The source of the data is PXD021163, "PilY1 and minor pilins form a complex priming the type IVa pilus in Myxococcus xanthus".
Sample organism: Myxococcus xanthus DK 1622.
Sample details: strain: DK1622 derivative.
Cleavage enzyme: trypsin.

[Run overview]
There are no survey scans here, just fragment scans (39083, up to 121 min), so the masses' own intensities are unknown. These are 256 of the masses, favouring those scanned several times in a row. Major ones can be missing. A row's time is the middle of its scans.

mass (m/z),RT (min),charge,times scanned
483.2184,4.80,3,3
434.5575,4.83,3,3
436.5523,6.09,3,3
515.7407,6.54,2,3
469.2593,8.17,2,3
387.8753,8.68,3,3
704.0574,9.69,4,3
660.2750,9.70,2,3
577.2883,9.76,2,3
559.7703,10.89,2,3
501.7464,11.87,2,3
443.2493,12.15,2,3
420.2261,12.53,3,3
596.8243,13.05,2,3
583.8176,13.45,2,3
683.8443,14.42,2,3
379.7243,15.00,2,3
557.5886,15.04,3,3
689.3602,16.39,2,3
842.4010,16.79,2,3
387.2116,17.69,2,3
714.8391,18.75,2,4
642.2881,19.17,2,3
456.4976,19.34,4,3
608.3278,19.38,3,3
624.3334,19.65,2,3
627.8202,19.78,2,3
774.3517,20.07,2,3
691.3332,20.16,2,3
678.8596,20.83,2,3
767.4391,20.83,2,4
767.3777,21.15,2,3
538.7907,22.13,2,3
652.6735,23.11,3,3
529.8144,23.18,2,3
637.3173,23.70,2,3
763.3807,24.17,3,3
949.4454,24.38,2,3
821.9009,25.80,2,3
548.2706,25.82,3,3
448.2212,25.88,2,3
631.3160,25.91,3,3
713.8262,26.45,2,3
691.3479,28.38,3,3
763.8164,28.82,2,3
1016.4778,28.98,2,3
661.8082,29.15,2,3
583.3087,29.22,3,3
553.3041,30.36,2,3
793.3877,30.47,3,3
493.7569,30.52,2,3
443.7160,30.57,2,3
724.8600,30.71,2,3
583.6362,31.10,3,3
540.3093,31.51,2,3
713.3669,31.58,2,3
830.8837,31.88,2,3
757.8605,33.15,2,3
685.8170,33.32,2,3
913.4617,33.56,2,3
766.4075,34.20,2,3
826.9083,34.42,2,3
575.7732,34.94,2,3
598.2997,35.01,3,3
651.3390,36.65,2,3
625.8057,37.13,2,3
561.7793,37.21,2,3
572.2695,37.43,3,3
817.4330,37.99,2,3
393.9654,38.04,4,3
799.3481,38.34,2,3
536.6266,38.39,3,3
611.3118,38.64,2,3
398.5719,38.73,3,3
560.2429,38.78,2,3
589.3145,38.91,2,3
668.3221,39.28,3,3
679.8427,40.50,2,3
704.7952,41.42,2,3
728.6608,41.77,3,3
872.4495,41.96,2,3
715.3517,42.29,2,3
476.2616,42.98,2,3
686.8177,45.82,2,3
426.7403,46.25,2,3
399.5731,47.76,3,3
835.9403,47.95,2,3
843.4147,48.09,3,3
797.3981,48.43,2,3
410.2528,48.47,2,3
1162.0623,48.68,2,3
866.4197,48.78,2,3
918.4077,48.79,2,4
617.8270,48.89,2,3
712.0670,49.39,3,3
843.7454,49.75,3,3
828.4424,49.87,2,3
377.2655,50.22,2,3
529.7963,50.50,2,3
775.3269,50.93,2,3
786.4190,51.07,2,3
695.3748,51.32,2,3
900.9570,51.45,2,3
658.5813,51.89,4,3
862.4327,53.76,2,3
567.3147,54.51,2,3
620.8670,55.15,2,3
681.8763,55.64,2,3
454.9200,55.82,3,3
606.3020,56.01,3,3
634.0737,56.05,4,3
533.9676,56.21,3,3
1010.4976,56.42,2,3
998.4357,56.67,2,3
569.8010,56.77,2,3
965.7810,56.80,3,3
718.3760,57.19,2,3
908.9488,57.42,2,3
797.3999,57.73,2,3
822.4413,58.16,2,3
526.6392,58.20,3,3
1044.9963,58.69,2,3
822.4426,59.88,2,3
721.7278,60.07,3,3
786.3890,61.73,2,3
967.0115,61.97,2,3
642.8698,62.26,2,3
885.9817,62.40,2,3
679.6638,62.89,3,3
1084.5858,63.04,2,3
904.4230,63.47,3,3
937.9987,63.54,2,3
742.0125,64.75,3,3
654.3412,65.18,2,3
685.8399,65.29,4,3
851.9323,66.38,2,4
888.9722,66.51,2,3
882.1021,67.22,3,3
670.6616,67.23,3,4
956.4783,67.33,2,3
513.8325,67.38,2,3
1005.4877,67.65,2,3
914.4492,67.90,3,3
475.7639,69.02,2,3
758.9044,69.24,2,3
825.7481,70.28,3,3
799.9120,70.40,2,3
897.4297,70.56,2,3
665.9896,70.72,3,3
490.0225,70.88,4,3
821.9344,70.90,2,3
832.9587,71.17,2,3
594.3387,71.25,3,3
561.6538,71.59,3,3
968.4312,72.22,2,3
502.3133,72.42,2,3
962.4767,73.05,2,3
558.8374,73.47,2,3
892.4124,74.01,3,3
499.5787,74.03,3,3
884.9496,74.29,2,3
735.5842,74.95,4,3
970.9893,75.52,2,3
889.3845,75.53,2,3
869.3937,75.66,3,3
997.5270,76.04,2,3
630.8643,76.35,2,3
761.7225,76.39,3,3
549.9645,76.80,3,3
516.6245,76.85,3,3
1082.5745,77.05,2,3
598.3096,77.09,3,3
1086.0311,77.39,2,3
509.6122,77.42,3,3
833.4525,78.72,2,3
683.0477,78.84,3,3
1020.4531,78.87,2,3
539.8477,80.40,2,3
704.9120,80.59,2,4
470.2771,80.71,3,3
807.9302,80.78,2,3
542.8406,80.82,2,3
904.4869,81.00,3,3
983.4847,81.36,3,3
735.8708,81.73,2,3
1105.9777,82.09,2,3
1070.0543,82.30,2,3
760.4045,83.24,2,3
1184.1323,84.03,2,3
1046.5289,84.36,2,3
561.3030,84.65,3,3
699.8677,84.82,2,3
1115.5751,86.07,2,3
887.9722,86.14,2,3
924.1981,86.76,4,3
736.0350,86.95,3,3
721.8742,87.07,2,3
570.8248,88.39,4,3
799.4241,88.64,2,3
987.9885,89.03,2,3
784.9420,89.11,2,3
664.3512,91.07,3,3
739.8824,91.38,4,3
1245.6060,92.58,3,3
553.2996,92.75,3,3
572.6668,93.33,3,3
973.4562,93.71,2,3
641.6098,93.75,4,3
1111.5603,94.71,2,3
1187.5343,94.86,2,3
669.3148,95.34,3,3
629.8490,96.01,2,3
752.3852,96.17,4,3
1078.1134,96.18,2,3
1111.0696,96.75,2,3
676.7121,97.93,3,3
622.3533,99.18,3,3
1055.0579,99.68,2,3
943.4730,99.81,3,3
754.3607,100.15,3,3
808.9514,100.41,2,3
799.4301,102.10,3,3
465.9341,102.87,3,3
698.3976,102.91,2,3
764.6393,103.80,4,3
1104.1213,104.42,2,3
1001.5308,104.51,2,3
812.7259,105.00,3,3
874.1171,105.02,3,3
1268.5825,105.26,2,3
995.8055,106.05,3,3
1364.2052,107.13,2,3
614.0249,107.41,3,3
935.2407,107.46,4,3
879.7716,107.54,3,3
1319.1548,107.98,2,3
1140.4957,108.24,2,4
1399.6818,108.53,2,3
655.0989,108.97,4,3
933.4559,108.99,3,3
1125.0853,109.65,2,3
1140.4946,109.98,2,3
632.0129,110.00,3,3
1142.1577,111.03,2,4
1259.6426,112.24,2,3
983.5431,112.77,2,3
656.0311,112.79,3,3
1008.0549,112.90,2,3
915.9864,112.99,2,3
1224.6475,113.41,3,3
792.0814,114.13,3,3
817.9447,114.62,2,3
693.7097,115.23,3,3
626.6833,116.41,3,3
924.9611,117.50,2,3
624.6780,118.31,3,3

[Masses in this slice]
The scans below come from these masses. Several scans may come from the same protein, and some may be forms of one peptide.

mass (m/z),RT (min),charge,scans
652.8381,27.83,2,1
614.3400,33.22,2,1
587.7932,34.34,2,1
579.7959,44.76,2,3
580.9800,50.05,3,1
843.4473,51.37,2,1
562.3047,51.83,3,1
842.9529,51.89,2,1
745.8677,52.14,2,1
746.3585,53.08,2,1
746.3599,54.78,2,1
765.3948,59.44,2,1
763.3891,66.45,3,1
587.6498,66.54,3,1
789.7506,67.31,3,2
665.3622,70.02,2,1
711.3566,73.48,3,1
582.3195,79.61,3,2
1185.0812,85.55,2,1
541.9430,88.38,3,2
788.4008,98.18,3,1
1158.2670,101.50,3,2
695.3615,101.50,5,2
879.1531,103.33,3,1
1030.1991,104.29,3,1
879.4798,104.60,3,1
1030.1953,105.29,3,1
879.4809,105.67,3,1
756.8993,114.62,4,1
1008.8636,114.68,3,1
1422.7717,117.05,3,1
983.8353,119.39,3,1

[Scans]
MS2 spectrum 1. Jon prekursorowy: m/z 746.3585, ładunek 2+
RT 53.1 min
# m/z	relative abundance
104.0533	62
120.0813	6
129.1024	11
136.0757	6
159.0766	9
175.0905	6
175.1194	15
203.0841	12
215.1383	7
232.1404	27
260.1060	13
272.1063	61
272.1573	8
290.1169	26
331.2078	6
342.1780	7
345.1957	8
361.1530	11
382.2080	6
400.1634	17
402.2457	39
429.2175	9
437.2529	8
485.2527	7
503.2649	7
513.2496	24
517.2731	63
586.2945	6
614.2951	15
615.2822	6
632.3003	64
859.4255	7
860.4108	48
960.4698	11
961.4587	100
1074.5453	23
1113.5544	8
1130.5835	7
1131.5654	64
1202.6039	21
Suggested sequence: GTMAGLTLDN(+0.98)DAVGR (confidence 99%)
Matched peaks:
175.1194	y1
232.1404	y2
331.2078	y3
402.2457	y4
517.2731	y5
961.4587	y9
1074.5453	y10
1131.5654	y11
1202.6039	y12
159.0766	b2
290.1169	b3
361.1530	b4
632.3003	b7
860.4108	b9
1113.5544	y11-H2O
272.1063	b3-H2O
400.1634	b5-H2O
513.2496	b6-H2O
614.2951	b7-H2O
175.0905	MA-CO internal
203.0841	MA internal
215.1383	LT internal
260.1060	MAG internal
104.0533	M immonium

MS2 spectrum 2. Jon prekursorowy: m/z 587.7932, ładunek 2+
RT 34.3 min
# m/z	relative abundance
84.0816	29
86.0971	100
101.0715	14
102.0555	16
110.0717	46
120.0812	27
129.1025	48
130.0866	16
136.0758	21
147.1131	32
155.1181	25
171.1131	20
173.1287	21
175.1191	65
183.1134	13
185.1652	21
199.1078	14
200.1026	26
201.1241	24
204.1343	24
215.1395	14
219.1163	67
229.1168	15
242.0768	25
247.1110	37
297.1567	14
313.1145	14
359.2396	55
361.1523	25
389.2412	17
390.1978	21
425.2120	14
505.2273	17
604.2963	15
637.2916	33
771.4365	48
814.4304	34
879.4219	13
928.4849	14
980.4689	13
Suggested sequence: M(+15.99)VNPLVDAN(+0.98)GK (confidence 95%)
Matched peaks:
147.1131	y1
204.1343	y2
390.1978	y4
505.2273	y5
604.2963	y6
814.4304	y8
928.4849	y9
247.1110	b2
361.1523	b3
129.1025	y1-H2O
130.0866	y1-NH3
183.1134	b2-CH4SO
297.1567	b3-CH4SO
219.1163	a2
84.0816	K-NH3 immonium
86.0971	L/I immonium

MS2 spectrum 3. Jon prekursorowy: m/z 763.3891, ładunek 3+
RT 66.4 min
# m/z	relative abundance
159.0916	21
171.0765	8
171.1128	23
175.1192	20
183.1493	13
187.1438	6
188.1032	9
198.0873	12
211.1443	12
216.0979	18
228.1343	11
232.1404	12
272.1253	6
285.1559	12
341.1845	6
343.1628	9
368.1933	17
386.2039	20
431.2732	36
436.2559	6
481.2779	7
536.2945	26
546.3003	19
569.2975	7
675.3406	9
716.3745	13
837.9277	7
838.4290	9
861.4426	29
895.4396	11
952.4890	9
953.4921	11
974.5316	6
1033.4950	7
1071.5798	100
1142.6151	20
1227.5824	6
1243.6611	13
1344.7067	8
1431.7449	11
Suggested sequence: GLNTLDGWSTTAPIVSEN(+0.98)GAKR (confidence 99%)
Matched peaks:
175.1192	y1
431.2732	y4
546.3003	y5
675.3406	y6
861.4426	y8
974.5316	y9
1071.5798	y10
536.2945	y10^2
1142.6151	y11
1243.6611	y12
1344.7067	y13
1431.7449	y14
716.3745	y14^2
837.9277	y16^2
895.4396	y17^2
171.1128	b2
285.1559	b3
386.2039	b4
368.1933	b4-H2O
481.2779	b5-H2O
183.1493	PI-CO internal
188.1032	NT-CO internal
198.0873	NT-H2O internal
211.1443	PI internal
216.0979	NT internal
228.1343	LN internal
159.0916	W immonium
838.4290	y16^2 M+1

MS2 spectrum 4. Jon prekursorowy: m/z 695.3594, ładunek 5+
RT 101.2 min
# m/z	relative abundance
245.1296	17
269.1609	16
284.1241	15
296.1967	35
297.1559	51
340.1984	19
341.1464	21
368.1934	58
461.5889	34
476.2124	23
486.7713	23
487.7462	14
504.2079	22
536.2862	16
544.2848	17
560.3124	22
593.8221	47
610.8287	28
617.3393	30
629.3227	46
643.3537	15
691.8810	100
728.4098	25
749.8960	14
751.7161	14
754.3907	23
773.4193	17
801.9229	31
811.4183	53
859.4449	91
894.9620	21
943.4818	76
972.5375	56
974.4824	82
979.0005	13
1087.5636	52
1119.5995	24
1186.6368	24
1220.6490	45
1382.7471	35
Suggested sequence: IDRVPFMLFTPAGAAPADGYPVVIYGHGLTGNR (confidence 90%)
Matched peaks:
560.3124	y5
617.3393	y6
754.3907	y7
811.4183	y8
974.4824	y9
487.7462	y9^2
1087.5636	y10
544.2848	y10^2
1186.6368	y11
593.8221	y11^2
643.3537	y12^2
1382.7471	y13
691.8810	y13^2
461.5889	y13^3
773.4193	y14^2
801.9229	y15^2
894.9620	y17^2
943.4818	y18^2
629.3227	y18^3
979.0005	y19^2
751.7161	y23^3
728.4098	b6
859.4449	b7
972.5375	b8
486.7713	b8^2
1119.5995	b9
1220.6490	b10
610.8287	b10^2
368.1934	b3-NH3
749.8960	b14-H2O^2
245.1296	PF internal
284.1241	PAD internal
296.1967	PVV internal
297.1559	PAGA internal
341.1464	PADG internal
504.2079	PADGY internal

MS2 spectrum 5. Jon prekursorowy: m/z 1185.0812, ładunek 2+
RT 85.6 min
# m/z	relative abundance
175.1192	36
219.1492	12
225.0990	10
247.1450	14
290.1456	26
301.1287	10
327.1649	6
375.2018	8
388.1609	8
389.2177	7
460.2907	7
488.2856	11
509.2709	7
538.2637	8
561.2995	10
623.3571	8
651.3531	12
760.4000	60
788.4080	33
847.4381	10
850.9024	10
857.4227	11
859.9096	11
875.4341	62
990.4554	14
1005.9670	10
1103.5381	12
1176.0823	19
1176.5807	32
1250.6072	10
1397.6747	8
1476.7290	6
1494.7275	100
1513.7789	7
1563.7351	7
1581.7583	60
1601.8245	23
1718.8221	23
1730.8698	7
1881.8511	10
Suggested sequence: VFIGAYHSPFFLDDAQGTLN(+0.98)R (confidence 99%)
Matched peaks:
175.1192	y1
290.1456	y2
561.2995	y5
760.4000	y7
990.4554	y9
1103.5381	y10
1250.6072	y11
1397.6747	y12
1581.7583	y14
1718.8221	y15
859.9096	y15^2
1881.8511	y16
247.1450	b2
488.2856	b5
651.3531	b6
788.4080	b7
875.4341	b8
1494.7275	b13
1563.7351	y14-H2O
850.9024	y15-H2O^2
857.4227	b8-H2O
1476.7290	b13-H2O
219.1492	a2
460.2907	a5
623.3571	a6
1176.0823	parent-H2O^2
1176.5807	parent-NH3^2
225.0990	HS internal
301.1287	YH internal
388.1609	YHS internal
389.2177	FIGA internal

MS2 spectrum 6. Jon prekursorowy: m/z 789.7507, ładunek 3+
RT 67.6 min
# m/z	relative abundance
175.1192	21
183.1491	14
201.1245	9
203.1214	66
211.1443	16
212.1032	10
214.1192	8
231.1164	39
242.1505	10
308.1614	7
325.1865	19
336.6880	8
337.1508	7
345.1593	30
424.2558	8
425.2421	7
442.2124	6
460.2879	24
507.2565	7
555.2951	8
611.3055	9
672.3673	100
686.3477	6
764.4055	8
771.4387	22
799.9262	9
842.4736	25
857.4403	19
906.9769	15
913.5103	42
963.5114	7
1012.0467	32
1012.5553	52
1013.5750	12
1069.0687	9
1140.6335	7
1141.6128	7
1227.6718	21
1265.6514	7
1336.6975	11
Suggested sequence: MVNPLVDAN(+0.98)GKSQVAAVPDTLAR (confidence 95%)
Matched peaks:
175.1192	y1
460.2879	y4
672.3673	y6
336.6880	y6^2
771.4387	y7
842.4736	y8
913.5103	y9
1140.6335	y11
1227.6718	y12
764.4055	y15^2
799.9262	y16^2
857.4403	y17^2
906.9769	y18^2
963.5114	y19^2
1012.0467	y20^2
1069.0687	y21^2
231.1164	b2
345.1593	b3
442.2124	b4
555.2951	b5
203.1214	a2
183.1491	PL-CO internal
211.1443	PL internal
212.1032	NP internal
214.1192	VN internal
242.1505	VAA internal
325.1865	NPL internal
424.2558	VNPL internal
425.2421	PLVD internal
611.3055	PLVDAN(+0.98) internal
1012.5553	y20^2 M+1

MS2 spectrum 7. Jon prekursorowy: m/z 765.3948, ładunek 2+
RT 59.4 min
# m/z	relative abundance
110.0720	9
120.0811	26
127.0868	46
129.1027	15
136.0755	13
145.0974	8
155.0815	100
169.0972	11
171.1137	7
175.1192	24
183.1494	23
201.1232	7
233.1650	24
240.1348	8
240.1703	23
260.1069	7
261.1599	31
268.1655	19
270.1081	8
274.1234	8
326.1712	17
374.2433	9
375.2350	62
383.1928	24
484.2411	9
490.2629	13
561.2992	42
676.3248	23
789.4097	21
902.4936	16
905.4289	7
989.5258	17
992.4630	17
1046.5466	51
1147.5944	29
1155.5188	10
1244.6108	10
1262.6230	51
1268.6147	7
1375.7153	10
Suggested sequence: GPIDTGSLLDAN(+0.98)TVR (confidence 99%)
Matched peaks:
175.1192	y1
375.2350	y3
490.2629	y4
561.2992	y5
676.3248	y6
789.4097	y7
902.4936	y8
989.5258	y9
1046.5466	y10
1147.5944	y11
1262.6230	y12
1375.7153	y13
155.0815	b2
268.1655	b3
383.1928	b4
484.2411	b5
1244.6108	y12-H2O
127.0868	a2
240.1703	a3
201.1232	SL internal
326.1712	PID internal

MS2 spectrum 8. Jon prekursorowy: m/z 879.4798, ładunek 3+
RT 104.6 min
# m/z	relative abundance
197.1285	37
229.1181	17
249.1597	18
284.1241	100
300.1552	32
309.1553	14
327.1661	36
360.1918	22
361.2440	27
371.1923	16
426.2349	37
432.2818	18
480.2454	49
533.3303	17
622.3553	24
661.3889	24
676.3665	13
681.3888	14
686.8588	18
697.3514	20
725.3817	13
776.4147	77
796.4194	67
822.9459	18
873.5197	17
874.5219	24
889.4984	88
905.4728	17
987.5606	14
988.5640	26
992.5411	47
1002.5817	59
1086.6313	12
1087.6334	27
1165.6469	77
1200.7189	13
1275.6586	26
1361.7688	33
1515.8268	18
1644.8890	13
Suggested sequence: LN(+0.98)AAPTQVPVPADPVYLLDQTATIK (confidence 98%)
Matched peaks:
361.2440	y3
432.2818	y4
533.3303	y5
661.3889	y6
776.4147	y7
889.4984	y8
1002.5817	y9
1165.6469	y10
1361.7688	y12
681.3888	y12^2
1644.8890	y15
822.9459	y15^2
229.1181	b2
300.1552	b3
371.1923	b4
697.3514	b7
796.4194	b8
992.5411	b10
1275.6586	b13
197.1285	VP internal
284.1241	PAD internal
309.1553	PTQ-H2O internal
327.1661	PTQ internal
360.1918	PVY internal
426.2349	PTQV internal
480.2454	PVPAD internal
622.3553	PTQVPV internal

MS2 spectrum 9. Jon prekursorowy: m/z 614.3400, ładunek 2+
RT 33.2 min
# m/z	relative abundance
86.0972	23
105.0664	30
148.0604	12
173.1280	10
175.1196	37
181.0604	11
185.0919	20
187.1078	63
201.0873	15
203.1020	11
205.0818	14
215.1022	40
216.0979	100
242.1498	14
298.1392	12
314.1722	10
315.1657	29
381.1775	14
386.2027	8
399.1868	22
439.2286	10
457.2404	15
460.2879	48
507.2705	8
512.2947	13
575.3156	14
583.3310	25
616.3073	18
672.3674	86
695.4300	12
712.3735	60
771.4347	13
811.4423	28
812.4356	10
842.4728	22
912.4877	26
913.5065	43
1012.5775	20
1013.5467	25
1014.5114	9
Compared with scan 6, this peptide measures about 1139.56 Da lighter. Recurring here: that scan's y1, y4, y6, y7, y8 and y9.
Suggested sequence: SQVAAVPDTLAR (confidence 99%)
Matched peaks:
175.1196	y1
460.2879	y4
575.3156	y5
672.3674	y6
771.4347	y7
842.4728	y8
913.5065	y9
1012.5775	y10
216.0979	b2
315.1657	b3
386.2027	b4
457.2404	b5
298.1392	b3-NH3
439.2286	b5-H2O
242.1498	VAA internal
86.0972	L/I immonium

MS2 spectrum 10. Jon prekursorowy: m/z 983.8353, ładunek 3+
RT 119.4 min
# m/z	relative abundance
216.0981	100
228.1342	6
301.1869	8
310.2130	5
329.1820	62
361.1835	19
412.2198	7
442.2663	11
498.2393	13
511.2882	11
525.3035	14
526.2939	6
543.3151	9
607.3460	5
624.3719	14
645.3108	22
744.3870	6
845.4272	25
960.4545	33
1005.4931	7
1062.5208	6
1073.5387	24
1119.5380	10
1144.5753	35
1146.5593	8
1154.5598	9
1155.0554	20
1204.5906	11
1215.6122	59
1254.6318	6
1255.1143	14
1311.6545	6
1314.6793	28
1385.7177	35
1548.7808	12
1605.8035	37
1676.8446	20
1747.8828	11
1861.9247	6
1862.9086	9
Suggested sequence: TNILTVANNFNAAGYAVAAIDTVFHGER (confidence 99%)
Matched peaks:
361.1835	y3
498.2393	y4
645.3108	y5
845.4272	y7
960.4545	y8
1073.5387	y9
1144.5753	y10
1215.6122	y11
1314.6793	y12
1385.7177	y13
1548.7808	y14
1605.8035	y15
1676.8446	y16
1747.8828	y17
1861.9247	y18
1154.5598	y22^2
216.0981	b2
329.1820	b3
442.2663	b4
543.3151	b5
525.3035	b5-H2O
624.3719	b6-H2O
301.1869	a3
228.1342	NI internal
1155.0554	y22^2 M+1

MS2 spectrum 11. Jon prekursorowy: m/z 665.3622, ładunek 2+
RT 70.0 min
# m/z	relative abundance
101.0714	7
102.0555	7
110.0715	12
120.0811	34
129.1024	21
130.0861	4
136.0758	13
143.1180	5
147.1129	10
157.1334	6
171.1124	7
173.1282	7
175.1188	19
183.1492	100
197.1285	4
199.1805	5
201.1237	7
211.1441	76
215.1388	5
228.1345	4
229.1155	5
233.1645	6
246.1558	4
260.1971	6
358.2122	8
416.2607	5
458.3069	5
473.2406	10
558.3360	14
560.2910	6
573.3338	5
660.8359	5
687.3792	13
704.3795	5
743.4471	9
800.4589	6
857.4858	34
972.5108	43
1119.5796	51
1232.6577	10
Suggested sequence: PLFDGLEAAGIAR (confidence 99%)
Matched peaks:
175.1188	y1
246.1558	y2
416.2607	y4
558.3360	y6
687.3792	y7
800.4589	y8
857.4858	y9
972.5108	y10
1119.5796	y11
560.2910	y11^2
1232.6577	y12
211.1441	b2
358.2122	b3
473.2406	b4
183.1492	a2
143.1180	GL-CO internal
171.1124	GL internal
102.0555	E immonium
120.0811	F immonium

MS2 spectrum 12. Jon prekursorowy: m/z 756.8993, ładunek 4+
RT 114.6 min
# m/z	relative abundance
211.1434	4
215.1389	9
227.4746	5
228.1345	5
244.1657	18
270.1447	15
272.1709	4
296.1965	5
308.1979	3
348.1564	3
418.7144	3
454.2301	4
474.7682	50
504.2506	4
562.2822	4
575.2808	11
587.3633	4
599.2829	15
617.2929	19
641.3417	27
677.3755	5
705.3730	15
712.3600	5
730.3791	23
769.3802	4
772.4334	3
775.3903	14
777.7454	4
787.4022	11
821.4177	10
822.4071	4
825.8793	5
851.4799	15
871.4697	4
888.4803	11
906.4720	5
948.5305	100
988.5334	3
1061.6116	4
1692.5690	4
Suggested sequence: PATPSYIGYNEETNLVTIIPPLPGGWPK (confidence 90%)
Matched peaks:
244.1657	y2
641.3417	y6
851.4799	y8
948.5305	y9
474.7682	y9^2
1061.6116	y10
270.1447	b3
454.2301	b5
617.2929	b6
730.3791	b7
787.4022	b8
599.2829	b6-H2O
712.3600	b7-H2O
211.1434	IP internal
215.1389	TI internal
228.1345	NL internal
308.1979	IPP internal
348.1564	PSY internal

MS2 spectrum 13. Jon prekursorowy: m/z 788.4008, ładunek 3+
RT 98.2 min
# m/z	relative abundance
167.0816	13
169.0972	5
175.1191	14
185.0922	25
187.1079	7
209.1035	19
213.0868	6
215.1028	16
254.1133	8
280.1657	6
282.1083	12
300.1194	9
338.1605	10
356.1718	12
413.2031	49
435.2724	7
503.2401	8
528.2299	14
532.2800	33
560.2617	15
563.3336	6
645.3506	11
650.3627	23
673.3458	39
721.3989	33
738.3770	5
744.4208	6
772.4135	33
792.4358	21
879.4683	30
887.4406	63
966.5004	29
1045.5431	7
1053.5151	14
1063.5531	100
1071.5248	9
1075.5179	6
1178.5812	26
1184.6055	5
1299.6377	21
Suggested sequence: HAFFGIVDPSLDPSSAASQFLR via the M+1 peak (confidence 90%)
Matched peaks:
175.1191	y1
435.2724	y3
563.3336	y4
650.3627	y5
721.3989	y6
792.4358	y7
879.4683	y8
966.5004	y9
1063.5531	y10
532.2800	y10^2
1178.5812	y11
738.3770	y14^2
209.1035	b2
356.1718	b3
503.2401	b4
560.2617	b5
673.3458	b6
772.4135	b7
887.4406	b8
1071.5248	b10
1184.6055	b11
1299.6377	b12
1045.5431	y10-H2O
338.1605	b3-H2O
1053.5151	b10-H2O
645.3506	a6
744.4208	a7
167.0816	PS-H2O internal
185.0922	PS internal
187.1079	VD-CO internal
213.0868	DP internal
215.1028	VD internal
282.1083	DPS-H2O internal
300.1194	DPS internal
413.2031	DPSL internal

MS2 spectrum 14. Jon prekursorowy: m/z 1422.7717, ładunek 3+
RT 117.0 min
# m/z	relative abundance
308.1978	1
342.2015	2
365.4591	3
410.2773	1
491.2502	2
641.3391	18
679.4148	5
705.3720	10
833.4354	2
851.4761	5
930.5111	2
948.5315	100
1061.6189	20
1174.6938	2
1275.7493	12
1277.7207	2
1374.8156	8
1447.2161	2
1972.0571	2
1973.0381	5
Against scan 12, the neutral mass is about 1241.73 Da heavier. Shared peaks include scan 12's y6, y8, y9 and y10.
Suggested sequence: IIDVYAGTPLAKPATPSYIGYNEETNLVTIIPPLPGGWPK (confidence 90%)
Matched peaks:
641.3391	y6
851.4761	y8
948.5315	y9
1061.6189	y10
1174.6938	y11
1275.7493	y12
1374.8156	y13
342.2015	b3
833.4354	b8
1972.0571	b19
308.1978	IPP internal
410.2773	PLAK internal
491.2502	IDVY internal

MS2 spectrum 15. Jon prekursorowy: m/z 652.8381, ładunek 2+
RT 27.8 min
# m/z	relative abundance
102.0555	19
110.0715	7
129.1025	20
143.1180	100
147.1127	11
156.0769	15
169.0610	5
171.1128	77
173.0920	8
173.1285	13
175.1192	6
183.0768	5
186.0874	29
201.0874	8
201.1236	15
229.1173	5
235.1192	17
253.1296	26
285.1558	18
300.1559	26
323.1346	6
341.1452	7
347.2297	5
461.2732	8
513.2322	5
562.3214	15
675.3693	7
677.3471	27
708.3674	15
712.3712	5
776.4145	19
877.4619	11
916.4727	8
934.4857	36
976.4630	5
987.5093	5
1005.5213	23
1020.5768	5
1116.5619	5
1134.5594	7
Suggested sequence: GLEAGTVN(+0.98)TNTVK (confidence 99%)
Matched peaks:
147.1127	y1
347.2297	y3
461.2732	y4
562.3214	y5
677.3471	y6
776.4145	y7
877.4619	y8
934.4857	y9
1005.5213	y10
1134.5594	y11
171.1128	b2
300.1559	b3
129.1025	y1-H2O
916.4727	y9-H2O
987.5093	y10-H2O
1116.5619	y11-H2O
143.1180	a2
173.0920	EA-CO internal
173.1285	TV-CO internal
183.0768	EA-H2O internal
201.0874	EA internal
201.1236	TV internal
102.0555	E immonium

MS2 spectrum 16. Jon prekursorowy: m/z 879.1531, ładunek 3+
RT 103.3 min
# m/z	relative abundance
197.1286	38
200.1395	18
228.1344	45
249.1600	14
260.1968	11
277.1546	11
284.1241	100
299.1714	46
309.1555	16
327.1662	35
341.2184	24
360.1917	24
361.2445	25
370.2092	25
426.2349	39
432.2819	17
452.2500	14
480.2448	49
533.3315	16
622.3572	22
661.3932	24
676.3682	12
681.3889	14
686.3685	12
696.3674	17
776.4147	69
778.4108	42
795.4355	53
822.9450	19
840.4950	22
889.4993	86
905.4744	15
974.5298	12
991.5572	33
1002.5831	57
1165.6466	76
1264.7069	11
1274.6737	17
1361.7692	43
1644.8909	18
Relative to scan 8, the neutral mass is about 0.98 Da lighter. The peaks in common include that scan's y7, y8, y9, y10, y12, y12^2, y15 and y15^2. Shifted by that mass: scan 8's b2 to 228.1344, b3 to 299.1714, b4 to 370.2092, b7 to 696.3674, b8 to 795.4355.
Suggested sequence: LNAAPTQVPVPADPVYLLDQTATIK (confidence 99%)
Matched peaks:
260.1968	y2
361.2445	y3
432.2819	y4
533.3315	y5
661.3932	y6
776.4147	y7
889.4993	y8
1002.5831	y9
1165.6466	y10
1264.7069	y11
1361.7692	y12
681.3889	y12^2
1644.8909	y15
822.9450	y15^2
228.1344	b2
299.1714	b3
370.2092	b4
696.3674	b7
795.4355	b8
991.5572	b10
1274.6737	b13
778.4108	b8-NH3
974.5298	b10-NH3
200.1395	a2
197.1286	VP internal
249.1600	YL-CO internal
277.1546	YL internal
284.1241	PAD internal
309.1555	PTQ-H2O internal
327.1662	PTQ internal
360.1917	PVY internal
426.2349	PTQV internal
480.2448	PVPAD internal
622.3572	PTQVPV internal

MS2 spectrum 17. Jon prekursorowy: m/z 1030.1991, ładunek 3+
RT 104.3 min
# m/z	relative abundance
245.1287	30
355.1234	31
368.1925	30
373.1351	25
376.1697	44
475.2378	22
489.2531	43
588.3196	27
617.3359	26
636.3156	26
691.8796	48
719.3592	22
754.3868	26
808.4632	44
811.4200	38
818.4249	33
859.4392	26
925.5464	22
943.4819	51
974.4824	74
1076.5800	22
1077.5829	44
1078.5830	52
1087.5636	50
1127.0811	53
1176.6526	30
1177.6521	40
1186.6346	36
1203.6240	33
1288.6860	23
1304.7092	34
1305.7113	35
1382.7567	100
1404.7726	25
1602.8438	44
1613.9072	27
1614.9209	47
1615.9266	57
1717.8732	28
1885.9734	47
Compared with scan 4, the neutral mass is about 384.19 Da lighter. Shared peaks include scan 4's y7, y8, y9, y10, y11, y13, y13^2 and y18^2.
Suggested sequence: VPFMLFTPAGAAPADGYPVVIYGHGLTGNR (confidence 90%)
Matched peaks:
617.3359	y6
754.3868	y7
811.4200	y8
974.4824	y9
1087.5636	y10
1186.6346	y11
1382.7567	y13
691.8796	y13^2
1602.8438	y15
1717.8732	y16
859.4392	y16^2
1885.9734	y18
943.4819	y18^2
1127.0811	y23^2
475.2378	b4
588.3196	b5
1203.6240	b12
818.4249	b7-H2O
245.1287	PF internal
368.1925	PAGAA internal
376.1697	PFM internal
489.2531	PFML internal

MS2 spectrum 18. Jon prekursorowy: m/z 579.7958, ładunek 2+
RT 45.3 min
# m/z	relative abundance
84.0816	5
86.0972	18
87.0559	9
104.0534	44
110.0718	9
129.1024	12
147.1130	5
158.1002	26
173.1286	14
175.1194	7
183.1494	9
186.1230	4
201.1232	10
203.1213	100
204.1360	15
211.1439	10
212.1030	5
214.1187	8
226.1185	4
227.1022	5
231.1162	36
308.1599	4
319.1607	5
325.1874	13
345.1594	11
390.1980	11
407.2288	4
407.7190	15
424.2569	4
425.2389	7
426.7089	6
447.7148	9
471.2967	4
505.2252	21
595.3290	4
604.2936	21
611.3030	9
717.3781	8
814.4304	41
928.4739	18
Against scan 2, the neutral mass is about 15.99 Da lighter. The peaks in common include scan 2's y1, y2, y4, y5, y6, y8 and y9. Moved by the same mass: scan 2's b2 to 231.1162, b3 to 345.1594.
Suggested sequence: MVNPLVDAN(+0.98)GK (confidence 99%)
Matched peaks:
147.1130	y1
204.1360	y2
319.1607	y3
390.1980	y4
505.2252	y5
604.2936	y6
717.3781	y7
814.4304	y8
407.7190	y8^2
928.4739	y9
231.1162	b2
345.1594	b3
129.1024	y1-H2O
186.1230	y2-H2O
203.1213	a2
183.1494	PL-CO internal
211.1439	PL internal
212.1030	NP internal
214.1187	VN internal
325.1874	NPL internal
424.2569	VNPL internal
425.2389	PLVD internal
611.3030	PLVDAN(+0.98) internal
84.0816	K-NH3 immonium
86.0972	L/I immonium
87.0559	N immonium
104.0534	M immonium

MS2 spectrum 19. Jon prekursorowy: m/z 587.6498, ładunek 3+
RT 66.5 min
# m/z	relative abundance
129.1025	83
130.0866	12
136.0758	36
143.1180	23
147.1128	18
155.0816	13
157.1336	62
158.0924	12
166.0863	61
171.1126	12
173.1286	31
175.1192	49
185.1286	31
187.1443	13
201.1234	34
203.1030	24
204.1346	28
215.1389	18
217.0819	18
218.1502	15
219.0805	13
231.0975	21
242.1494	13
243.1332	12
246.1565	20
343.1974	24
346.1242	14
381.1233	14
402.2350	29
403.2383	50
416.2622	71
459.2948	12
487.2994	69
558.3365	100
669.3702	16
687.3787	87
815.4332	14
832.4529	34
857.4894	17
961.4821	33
Against scan 11, the neutral mass is about 431.22 Da heavier. Shared peaks include scan 11's y1, y2, y4, y6, y7 and y9.
Suggested sequence: VGM(+15.99)KPLFDGLEAAGIAR (confidence 99%)
Matched peaks:
175.1192	y1
246.1565	y2
416.2622	y4
487.2994	y5
558.3365	y6
687.3787	y7
857.4894	y9
961.4821	b9
158.0924	y1-NH3
669.3702	y7-H2O
129.1025	a2
143.1180	GL-CO internal
157.1336	IA-CO internal
171.1126	GL internal
185.1286	IA internal
215.1389	LE-CO internal
242.1494	AGI internal
243.1332	LE internal

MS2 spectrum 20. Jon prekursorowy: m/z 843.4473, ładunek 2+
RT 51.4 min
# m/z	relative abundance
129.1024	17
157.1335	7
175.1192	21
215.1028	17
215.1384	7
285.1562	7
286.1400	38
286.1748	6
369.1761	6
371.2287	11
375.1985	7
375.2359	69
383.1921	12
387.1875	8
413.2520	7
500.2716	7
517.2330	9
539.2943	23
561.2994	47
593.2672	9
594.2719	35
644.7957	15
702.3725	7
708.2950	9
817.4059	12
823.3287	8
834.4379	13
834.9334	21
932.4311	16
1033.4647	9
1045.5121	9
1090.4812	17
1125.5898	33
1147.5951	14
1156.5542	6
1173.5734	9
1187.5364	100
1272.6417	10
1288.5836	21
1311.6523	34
Against scan 7, the neutral mass is about 156.11 Da heavier. Shared peaks include that scan's y1, y3, y5 and y11. Shifted by that mass: that scan's b4 to 539.2943 (b5 here).
Suggested sequence: RGPIDTGSLLDAN(+0.98)TVR (confidence 70%)
Matched peaks:
175.1192	y1
375.2359	y3
561.2994	y5
1147.5951	y11
539.2943	b5
1125.5898	b11
1311.6523	b13
834.4379	parent-H2O^2
834.9334	parent-NH3^2
371.2287	GSLL internal
383.1921	GPID internal
387.1875	IDTG internal

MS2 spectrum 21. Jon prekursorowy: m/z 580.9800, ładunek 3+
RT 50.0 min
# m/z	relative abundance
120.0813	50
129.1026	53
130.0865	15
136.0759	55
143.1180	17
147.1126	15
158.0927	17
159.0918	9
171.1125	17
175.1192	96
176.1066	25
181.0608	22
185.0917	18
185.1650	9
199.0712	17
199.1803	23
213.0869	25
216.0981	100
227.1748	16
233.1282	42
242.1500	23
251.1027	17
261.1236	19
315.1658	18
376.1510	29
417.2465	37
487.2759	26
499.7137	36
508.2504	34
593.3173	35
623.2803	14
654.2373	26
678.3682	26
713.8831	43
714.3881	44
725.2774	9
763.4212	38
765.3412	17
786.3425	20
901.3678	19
Relative to scan 9, the neutral mass is about 513.25 Da heavier. Recurring here: scan 9's b2, b3 and y1.
Suggested sequence: SQVAAVPDTLARDLER (confidence 90%)
Matched peaks:
175.1192	y1
417.2465	y3
487.2759	y8^2
593.3173	y10^2
678.3682	y12^2
713.8831	y13^2
763.4212	y14^2
216.0981	b2
315.1658	b3
158.0927	y1-NH3
199.0712	b2-NH3
242.1500	VAA internal
714.3881	y13^2 M+1

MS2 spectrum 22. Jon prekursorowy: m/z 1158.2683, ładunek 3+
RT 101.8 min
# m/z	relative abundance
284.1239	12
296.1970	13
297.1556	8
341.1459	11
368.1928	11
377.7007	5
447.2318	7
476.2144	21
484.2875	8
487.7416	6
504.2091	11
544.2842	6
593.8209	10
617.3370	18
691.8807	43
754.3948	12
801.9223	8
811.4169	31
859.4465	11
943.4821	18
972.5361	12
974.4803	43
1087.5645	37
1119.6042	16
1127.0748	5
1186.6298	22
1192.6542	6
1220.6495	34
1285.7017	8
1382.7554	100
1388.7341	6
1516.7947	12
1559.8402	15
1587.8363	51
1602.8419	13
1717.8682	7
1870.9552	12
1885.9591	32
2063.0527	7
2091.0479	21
The same neutral mass as scan 4, at another charge. Shared peaks include that scan's y10, y10^2, y11, y11^2, y13, y13^2, y15^2 and y18^2.
Suggested sequence: IDRVPFMLFTPAGAAPADGYPVVIYGHGLTGNR (confidence 99%)
Matched peaks:
447.2318	y4
617.3370	y6
754.3948	y7
377.7007	y7^2
811.4169	y8
974.4803	y9
487.7416	y9^2
1087.5645	y10
544.2842	y10^2
1186.6298	y11
593.8209	y11^2
1285.7017	y12
1382.7554	y13
691.8807	y13^2
1602.8419	y15
801.9223	y15^2
1717.8682	y16
1885.9591	y18
943.4821	y18^2
1127.0748	y23^2
484.2875	b4
859.4465	b7
972.5361	b8
1119.6042	b9
1220.6495	b10
1388.7341	b12
1516.7947	b14
1587.8363	b15
1870.9552	b18
2091.0479	b20
368.1928	b3-NH3
1192.6542	a10
1559.8402	a15
2063.0527	a20
284.1239	PAD internal
296.1970	PVV internal
297.1556	PAGA internal
341.1459	PADG internal
504.2091	PADGY internal

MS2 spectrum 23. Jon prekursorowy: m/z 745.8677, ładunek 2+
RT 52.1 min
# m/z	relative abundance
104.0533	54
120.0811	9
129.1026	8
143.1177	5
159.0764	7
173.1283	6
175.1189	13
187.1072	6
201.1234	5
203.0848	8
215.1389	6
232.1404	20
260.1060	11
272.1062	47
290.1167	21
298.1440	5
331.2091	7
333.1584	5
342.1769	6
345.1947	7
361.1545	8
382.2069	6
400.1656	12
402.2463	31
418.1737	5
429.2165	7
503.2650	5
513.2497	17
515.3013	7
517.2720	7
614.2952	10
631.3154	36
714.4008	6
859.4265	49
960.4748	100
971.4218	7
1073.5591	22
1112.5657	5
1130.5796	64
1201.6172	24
Compared with scan 1, this peptide measures about 0.98 Da lighter. Recurring here: scan 1's b2, b3, b4, y1, y2, y3, y4 and y5. Moved by the same mass: that scan's y9 to 960.4748, y10 to 1073.5591, y11 to 1130.5796, y12 to 1201.6172.
Suggested sequence: GTMAGLTLDNDAVGR (confidence 99%)
Matched peaks:
175.1189	y1
232.1404	y2
331.2091	y3
402.2463	y4
517.2720	y5
631.3154	y6
859.4265	y8
960.4748	y9
1073.5591	y10
1130.5796	y11
1201.6172	y12
159.0764	b2
290.1167	b3
361.1545	b4
418.1737	b5
1112.5657	y11-H2O
272.1062	b3-H2O
400.1656	b5-H2O
513.2497	b6-H2O
614.2952	b7-H2O
333.1584	a4
203.0848	MA internal
215.1389	LT internal
260.1060	MAG internal
104.0533	M immonium

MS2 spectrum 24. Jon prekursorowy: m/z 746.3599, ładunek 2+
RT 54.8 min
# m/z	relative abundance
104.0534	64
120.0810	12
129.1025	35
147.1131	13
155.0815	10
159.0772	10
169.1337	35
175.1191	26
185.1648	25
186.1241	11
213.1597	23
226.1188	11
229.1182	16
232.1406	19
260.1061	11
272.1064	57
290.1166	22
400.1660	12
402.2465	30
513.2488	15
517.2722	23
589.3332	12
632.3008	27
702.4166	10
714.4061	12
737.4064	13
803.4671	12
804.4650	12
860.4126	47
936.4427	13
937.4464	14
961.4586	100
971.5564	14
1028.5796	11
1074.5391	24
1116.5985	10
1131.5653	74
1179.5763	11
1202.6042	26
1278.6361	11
Same precursor as scan 1, but 2 min later. Shared peaks include that scan's y1, y2, y4, y5, y9, y10, y11 and y12.
Suggested sequence: GTMAGLTLDN(+0.98)DAVGR (confidence 99%)
Matched peaks:
175.1191	y1
232.1406	y2
402.2465	y4
517.2722	y5
961.4586	y9
1074.5391	y10
1131.5653	y11
1202.6042	y12
159.0772	b2
290.1166	b3
632.3008	b7
860.4126	b9
272.1064	b3-H2O
400.1660	b5-H2O
513.2488	b6-H2O
229.1182	LD internal
260.1061	MAG internal
104.0534	M immonium

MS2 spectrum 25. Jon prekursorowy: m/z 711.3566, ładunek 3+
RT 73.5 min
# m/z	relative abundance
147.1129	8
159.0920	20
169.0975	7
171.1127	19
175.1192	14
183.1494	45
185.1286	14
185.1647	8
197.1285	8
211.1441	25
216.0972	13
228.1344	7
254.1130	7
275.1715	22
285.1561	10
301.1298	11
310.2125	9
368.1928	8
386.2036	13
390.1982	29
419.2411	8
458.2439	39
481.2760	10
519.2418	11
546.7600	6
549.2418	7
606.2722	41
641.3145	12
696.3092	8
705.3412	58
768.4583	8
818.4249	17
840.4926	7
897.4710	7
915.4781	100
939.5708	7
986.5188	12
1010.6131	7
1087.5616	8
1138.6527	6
Compared with scan 3, the neutral mass is about 156.10 Da lighter. Shared peaks include that scan's b2, b3 and b4. Shifted by that mass: that scan's y4 to 275.1715 (y3 here), y5 to 390.1982 (y4 here), y6 to 519.2418 (y5 here), y8 to 705.3412 (y7 here), y9 to 818.4249 (y8 here).
Suggested sequence: GLNTLDGWSTTAPIVSEN(+0.98)GAK (confidence 99%)
Matched peaks:
147.1129	y1
275.1715	y3
390.1982	y4
519.2418	y5
606.2722	y6
705.3412	y7
818.4249	y8
915.4781	y9
458.2439	y9^2
986.5188	y10
1087.5616	y11
171.1127	b2
285.1561	b3
386.2036	b4
897.4710	y9-H2O
368.1928	b4-H2O
481.2760	b5-H2O
169.0975	AP internal
183.1494	PI-CO internal
211.1441	PI internal
216.0972	NT internal
228.1344	LN internal
310.2125	PIV internal
641.3145	PIVSEN(+0.98) internal
159.0920	W immonium

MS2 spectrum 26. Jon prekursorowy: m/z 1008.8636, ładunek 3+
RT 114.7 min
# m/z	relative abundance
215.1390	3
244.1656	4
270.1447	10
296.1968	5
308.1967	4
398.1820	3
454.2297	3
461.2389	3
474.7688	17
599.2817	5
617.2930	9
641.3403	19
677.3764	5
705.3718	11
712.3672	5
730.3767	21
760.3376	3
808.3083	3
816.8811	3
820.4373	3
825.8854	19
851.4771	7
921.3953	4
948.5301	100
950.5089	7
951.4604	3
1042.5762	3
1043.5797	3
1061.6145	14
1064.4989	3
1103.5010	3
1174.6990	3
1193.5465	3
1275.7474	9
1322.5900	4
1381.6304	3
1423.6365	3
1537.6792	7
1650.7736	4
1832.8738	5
Same neutral mass as scan 12, at another charge and at about the same time. Shared peaks include scan 12's b6, b7, y2, y6, y8, y9, y9^2 and y10.
Suggested sequence: PATPSYIGYNEETNLVTIIPPLPGGWPK (confidence 99%)
Matched peaks:
244.1656	y2
641.3403	y6
851.4771	y8
948.5301	y9
474.7688	y9^2
1061.6145	y10
1174.6990	y11
1275.7474	y12
270.1447	b3
454.2297	b5
617.2930	b6
730.3767	b7
1064.4989	b10
1193.5465	b11
1322.5900	b12
1423.6365	b13
1537.6792	b14
1650.7736	b15
599.2817	b6-H2O
712.3672	b7-H2O
1832.8738	b17-H2O
215.1390	TI internal
308.1967	IPP internal
398.1820	PGGW internal
461.2389	PSYI internal

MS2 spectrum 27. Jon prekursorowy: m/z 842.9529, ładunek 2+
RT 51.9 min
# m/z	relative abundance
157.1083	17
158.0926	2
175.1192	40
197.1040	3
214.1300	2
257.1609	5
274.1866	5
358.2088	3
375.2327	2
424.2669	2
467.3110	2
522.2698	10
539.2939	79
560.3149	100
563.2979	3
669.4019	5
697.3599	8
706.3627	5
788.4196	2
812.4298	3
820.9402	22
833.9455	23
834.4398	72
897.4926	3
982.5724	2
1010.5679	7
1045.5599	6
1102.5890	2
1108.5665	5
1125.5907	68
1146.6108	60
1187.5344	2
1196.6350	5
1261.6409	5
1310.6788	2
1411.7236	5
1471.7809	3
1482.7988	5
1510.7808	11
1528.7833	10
Suggested sequence: RGPIDTGSLLDANTVR (confidence 99%)
Matched peaks:
175.1192	y1
274.1866	y2
375.2327	y3
560.3149	y5
788.4196	y7
1045.5599	y10
1146.6108	y11
1261.6409	y12
1471.7809	y14
1528.7833	y15
214.1300	b2
424.2669	b4
539.2939	b5
697.3599	b7
897.4926	b9
1010.5679	b10
1125.5907	b11
563.2979	b11^2
1196.6350	b12
1310.6788	b13
1411.7236	b14
706.3627	b14^2
1510.7808	b15
157.1083	y1-H2O
158.0926	y1-NH3
257.1609	y2-NH3
358.2088	y3-NH3
197.1040	b2-NH3
522.2698	b5-NH3
1108.5665	b11-NH3
982.5724	a10
1482.7988	a15
833.9455	parent-H2O^2
834.4398	parent-NH3^2

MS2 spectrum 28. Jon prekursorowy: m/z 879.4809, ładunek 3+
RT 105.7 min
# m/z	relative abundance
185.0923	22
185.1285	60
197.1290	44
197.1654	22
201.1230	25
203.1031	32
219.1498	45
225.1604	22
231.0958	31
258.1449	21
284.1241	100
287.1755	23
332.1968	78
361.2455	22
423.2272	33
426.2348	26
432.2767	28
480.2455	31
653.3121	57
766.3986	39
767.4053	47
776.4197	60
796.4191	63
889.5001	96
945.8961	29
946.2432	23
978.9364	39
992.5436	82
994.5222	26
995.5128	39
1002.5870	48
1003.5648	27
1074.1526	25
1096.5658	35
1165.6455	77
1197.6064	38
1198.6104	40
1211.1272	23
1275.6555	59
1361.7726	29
The same precursor as scan 8. Shared peaks include scan 8's b13, y3, y4, y7, y8, y9, y10 and y12.
Suggested sequence: LN(+0.98)AAPTQVPVPADPVYLLDQTATIK (confidence 85%)
Matched peaks:
361.2455	y3
432.2767	y4
776.4197	y7
889.5001	y8
1002.5870	y9
1165.6455	y10
1361.7726	y12
796.4191	b8
992.5436	b10
1275.6555	b13
201.1230	a2
284.1241	PAD internal
426.2348	PTQV internal
480.2455	PVPAD internal

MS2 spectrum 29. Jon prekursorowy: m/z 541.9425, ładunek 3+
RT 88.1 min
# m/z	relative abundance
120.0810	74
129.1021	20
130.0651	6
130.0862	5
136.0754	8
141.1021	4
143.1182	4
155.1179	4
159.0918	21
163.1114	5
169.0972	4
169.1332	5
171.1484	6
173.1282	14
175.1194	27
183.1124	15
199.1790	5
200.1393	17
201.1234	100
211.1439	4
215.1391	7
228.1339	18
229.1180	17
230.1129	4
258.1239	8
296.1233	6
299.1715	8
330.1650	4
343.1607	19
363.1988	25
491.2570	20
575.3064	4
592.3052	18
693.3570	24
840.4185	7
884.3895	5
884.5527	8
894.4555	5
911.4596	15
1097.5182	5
Suggested sequence: DINLAWAFTTQSTR (confidence 99%)
Matched peaks:
175.1194	y1
363.1988	y3
491.2570	y4
592.3052	y5
693.3570	y6
840.4185	y7
911.4596	y8
229.1180	b2
343.1607	b3
201.1234	a2
200.1393	IN-CO internal
228.1339	IN internal
230.1129	TQ internal
258.1239	AW internal
299.1715	NLA internal
120.0810	F immonium
159.0918	W immonium

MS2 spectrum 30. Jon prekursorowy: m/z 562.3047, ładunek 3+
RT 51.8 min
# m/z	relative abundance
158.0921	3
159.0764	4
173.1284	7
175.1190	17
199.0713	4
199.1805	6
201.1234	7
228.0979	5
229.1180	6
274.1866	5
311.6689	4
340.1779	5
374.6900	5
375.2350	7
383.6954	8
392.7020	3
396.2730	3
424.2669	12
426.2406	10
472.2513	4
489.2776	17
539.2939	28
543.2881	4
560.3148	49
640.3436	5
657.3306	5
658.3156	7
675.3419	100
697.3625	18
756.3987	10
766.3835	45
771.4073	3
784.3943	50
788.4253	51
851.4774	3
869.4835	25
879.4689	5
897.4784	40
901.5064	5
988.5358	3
The same neutral mass as scan 27, in a different charge state and at about the same time. The peaks in common include scan 27's b5, b7, b9, y1, y2, y3, y5 and y7.
Suggested sequence: RGPIDTGSLLDANTVR (confidence 99%)
Matched peaks:
175.1190	y1
274.1866	y2
375.2350	y3
489.2776	y4
560.3148	y5
675.3419	y6
788.4253	y7
901.5064	y8
988.5358	y9
424.2669	b4
539.2939	b5
640.3436	b6
697.3625	b7
784.3943	b8
392.7020	b8^2
897.4784	b9
158.0921	y1-NH3
472.2513	y4-NH3
543.2881	y5-NH3
657.3306	y6-H2O
658.3156	y6-NH3
311.6689	b6-H2O^2
340.1779	b7-H2O^2
766.3835	b8-H2O
383.6954	b8-H2O^2
879.4689	b9-H2O
396.2730	a4
756.3987	a8
869.4835	a9
159.0764	TG internal
173.1284	SL-CO internal
201.1234	SL internal
229.1180	ID internal

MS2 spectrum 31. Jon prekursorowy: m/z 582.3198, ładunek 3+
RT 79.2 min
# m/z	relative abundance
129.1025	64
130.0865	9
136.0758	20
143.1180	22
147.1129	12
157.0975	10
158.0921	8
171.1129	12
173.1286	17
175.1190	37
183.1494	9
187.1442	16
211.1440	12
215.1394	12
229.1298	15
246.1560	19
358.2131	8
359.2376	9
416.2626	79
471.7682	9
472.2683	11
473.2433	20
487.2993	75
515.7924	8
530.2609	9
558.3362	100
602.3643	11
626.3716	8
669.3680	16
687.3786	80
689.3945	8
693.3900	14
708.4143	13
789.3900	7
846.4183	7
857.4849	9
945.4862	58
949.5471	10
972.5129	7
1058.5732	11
Against scan 19, the neutral mass is about 15.99 Da lighter. The peaks in common include scan 19's y1, y2, y4, y5, y6, y7 and y9. Shifted by that mass: that scan's b9 to 945.4862.
Suggested sequence: VGMKPLFDGLEAAGIAR (confidence 99%)
Matched peaks:
175.1190	y1
246.1560	y2
359.2376	y3
416.2626	y4
487.2993	y5
558.3362	y6
687.3786	y7
857.4849	y9
972.5129	y10
157.0975	b2
626.3716	b6
945.4862	b9
473.2433	b9^2
1058.5732	b10
158.0921	y1-NH3
229.1298	y2-NH3
669.3680	y7-H2O
129.1025	a2
143.1180	GL-CO internal
171.1129	GL internal
183.1494	PL-CO internal
211.1440	PL internal
358.2131	PLF internal
530.2609	PLFDG internal

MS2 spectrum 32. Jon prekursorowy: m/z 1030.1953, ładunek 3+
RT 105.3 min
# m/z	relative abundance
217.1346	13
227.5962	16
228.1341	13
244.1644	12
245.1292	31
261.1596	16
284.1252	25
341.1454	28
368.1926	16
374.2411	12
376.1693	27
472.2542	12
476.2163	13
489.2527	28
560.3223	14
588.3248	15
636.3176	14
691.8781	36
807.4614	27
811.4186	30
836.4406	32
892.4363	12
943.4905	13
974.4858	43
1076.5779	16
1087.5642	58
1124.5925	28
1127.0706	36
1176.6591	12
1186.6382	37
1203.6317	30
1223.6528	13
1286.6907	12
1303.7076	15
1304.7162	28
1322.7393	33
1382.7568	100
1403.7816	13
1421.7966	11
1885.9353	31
Same precursor as scan 17. Recurring here: scan 17's y9, y10, y11, y13, y13^2, y18, y18^2 and y23^2.
Suggested sequence: VPFMLFTPAGAAPADGYPVVIYGHGLTGNR (confidence 90%)
Matched peaks:
560.3223	y5
811.4186	y8
974.4858	y9
1087.5642	y10
1186.6382	y11
1382.7568	y13
691.8781	y13^2
1885.9353	y18
943.4905	y18^2
1127.0706	y23^2
588.3248	b5
836.4406	b7
1203.6317	b12
217.1346	PF-CO internal
245.1292	PF internal
261.1596	LF internal
284.1252	PAD internal
341.1454	PADG internal
368.1926	PAGAA internal
376.1693	PFM internal
489.2527	PFML internal

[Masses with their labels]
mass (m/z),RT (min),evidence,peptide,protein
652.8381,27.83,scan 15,GLEAGTVN(+0.98)TNTVK,Lipoprotein (Q1CWS1)
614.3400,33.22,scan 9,SQVAAVPDTLAR,Lipoprotein (Q1CWS1)
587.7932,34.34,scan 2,M(+15.99)VNPLVDAN(+0.98)GK,Lipoprotein (Q1CWS1)
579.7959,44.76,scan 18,MVNPLVDAN(+0.98)GK,Lipoprotein (Q1CWS1)
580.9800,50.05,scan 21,SQVAAVPDTLARDLER,Lipoprotein (Q1CWS1)
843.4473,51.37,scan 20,RGPIDTGSLLDAN(+0.98)TVR (uncertain),"Lipoprotein (Q1CWS1), if the peptide is right"
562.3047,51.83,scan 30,RGPIDTGSLLDANTVR,Lipoprotein (Q1CWS1)
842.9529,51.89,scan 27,RGPIDTGSLLDANTVR,Lipoprotein (Q1CWS1)
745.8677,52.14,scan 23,GTMAGLTLDNDAVGR,Lipoprotein (Q1CWS1)
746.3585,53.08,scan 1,GTMAGLTLDN(+0.98)DAVGR,Lipoprotein (Q1CWS1)
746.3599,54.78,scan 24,GTMAGLTLDN(+0.98)DAVGR,Lipoprotein (Q1CWS1)
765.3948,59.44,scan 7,GPIDTGSLLDAN(+0.98)TVR,Lipoprotein (Q1CWS1)
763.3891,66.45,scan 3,GLNTLDGWSTTAPIVSEN(+0.98)GAKR,Lipoprotein (Q1CWS1)
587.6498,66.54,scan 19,VGM(+15.99)KPLFDGLEAAGIAR,Lipoprotein (Q1CWS1)
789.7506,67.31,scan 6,MVNPLVDAN(+0.98)GKSQVAAVPDTLAR,Lipoprotein (Q1CWS1)
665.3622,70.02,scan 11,PLFDGLEAAGIAR,Lipoprotein (Q1CWS1)
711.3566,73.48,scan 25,GLNTLDGWSTTAPIVSEN(+0.98)GAK,Lipoprotein (Q1CWS1)
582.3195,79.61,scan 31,VGMKPLFDGLEAAGIAR,Lipoprotein (Q1CWS1)
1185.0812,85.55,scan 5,VFIGAYHSPFFLDDAQGTLN(+0.98)R,Lipoprotein (Q1CWS1)
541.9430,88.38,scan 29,DINLAWAFTTQSTR,Lipoprotein (Q1CWS1)
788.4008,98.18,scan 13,HAFFGIVDPSLDPSSAASQFLR via the M+1 peak,Lipoprotein (Q1CWS1)
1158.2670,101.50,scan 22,IDRVPFMLFTPAGAAPADGYPVVIYGHGLTGNR,Lipoprotein (Q1CWS1)
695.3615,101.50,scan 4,IDRVPFMLFTPAGAAPADGYPVVIYGHGLTGNR,Lipoprotein (Q1CWS1)
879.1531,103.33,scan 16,LNAAPTQVPVPADPVYLLDQTATIK,Lipoprotein (Q1CWS1)
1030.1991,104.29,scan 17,VPFMLFTPAGAAPADGYPVVIYGHGLTGNR,Lipoprotein (Q1CWS1)
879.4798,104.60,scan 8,LN(+0.98)AAPTQVPVPADPVYLLDQTATIK,Lipoprotein (Q1CWS1)
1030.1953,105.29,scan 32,VPFMLFTPAGAAPADGYPVVIYGHGLTGNR,Lipoprotein (Q1CWS1)
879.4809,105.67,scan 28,LN(+0.98)AAPTQVPVPADPVYLLDQTATIK,Lipoprotein (Q1CWS1)
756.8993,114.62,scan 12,PATPSYIGYNEETNLVTIIPPLPGGWPK,Lipoprotein (Q1CWS1)
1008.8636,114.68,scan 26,PATPSYIGYNEETNLVTIIPPLPGGWPK,Lipoprotein (Q1CWS1)
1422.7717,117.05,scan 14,IIDVYAGTPLAKPATPSYIGYNEETNLVTIIPPLPGGWPK,Lipoprotein (Q1CWS1)
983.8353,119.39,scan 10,TNILTVANNFNAAGYAVAAIDTVFHGER,Lipoprotein (Q1CWS1)

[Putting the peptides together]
- Scans 1, 2, 3, 4, 5, 6, 7, 8, 9, 10, 11, 12, 13, 14, 15, 16, 17, 18, 19, 21, 22, 23, 24, 25, 26, 27, 28, 29, 30, 31 and 32: 21 peptides of Lipoprotein (MXAN_7039, Q1CWS1). These scans cover residues 118-170, 327-363, 460-486, 489-505, 507-520, 526-586, 591-651 and 971-992 of its 1015 residues. Scan 20 may belong here too.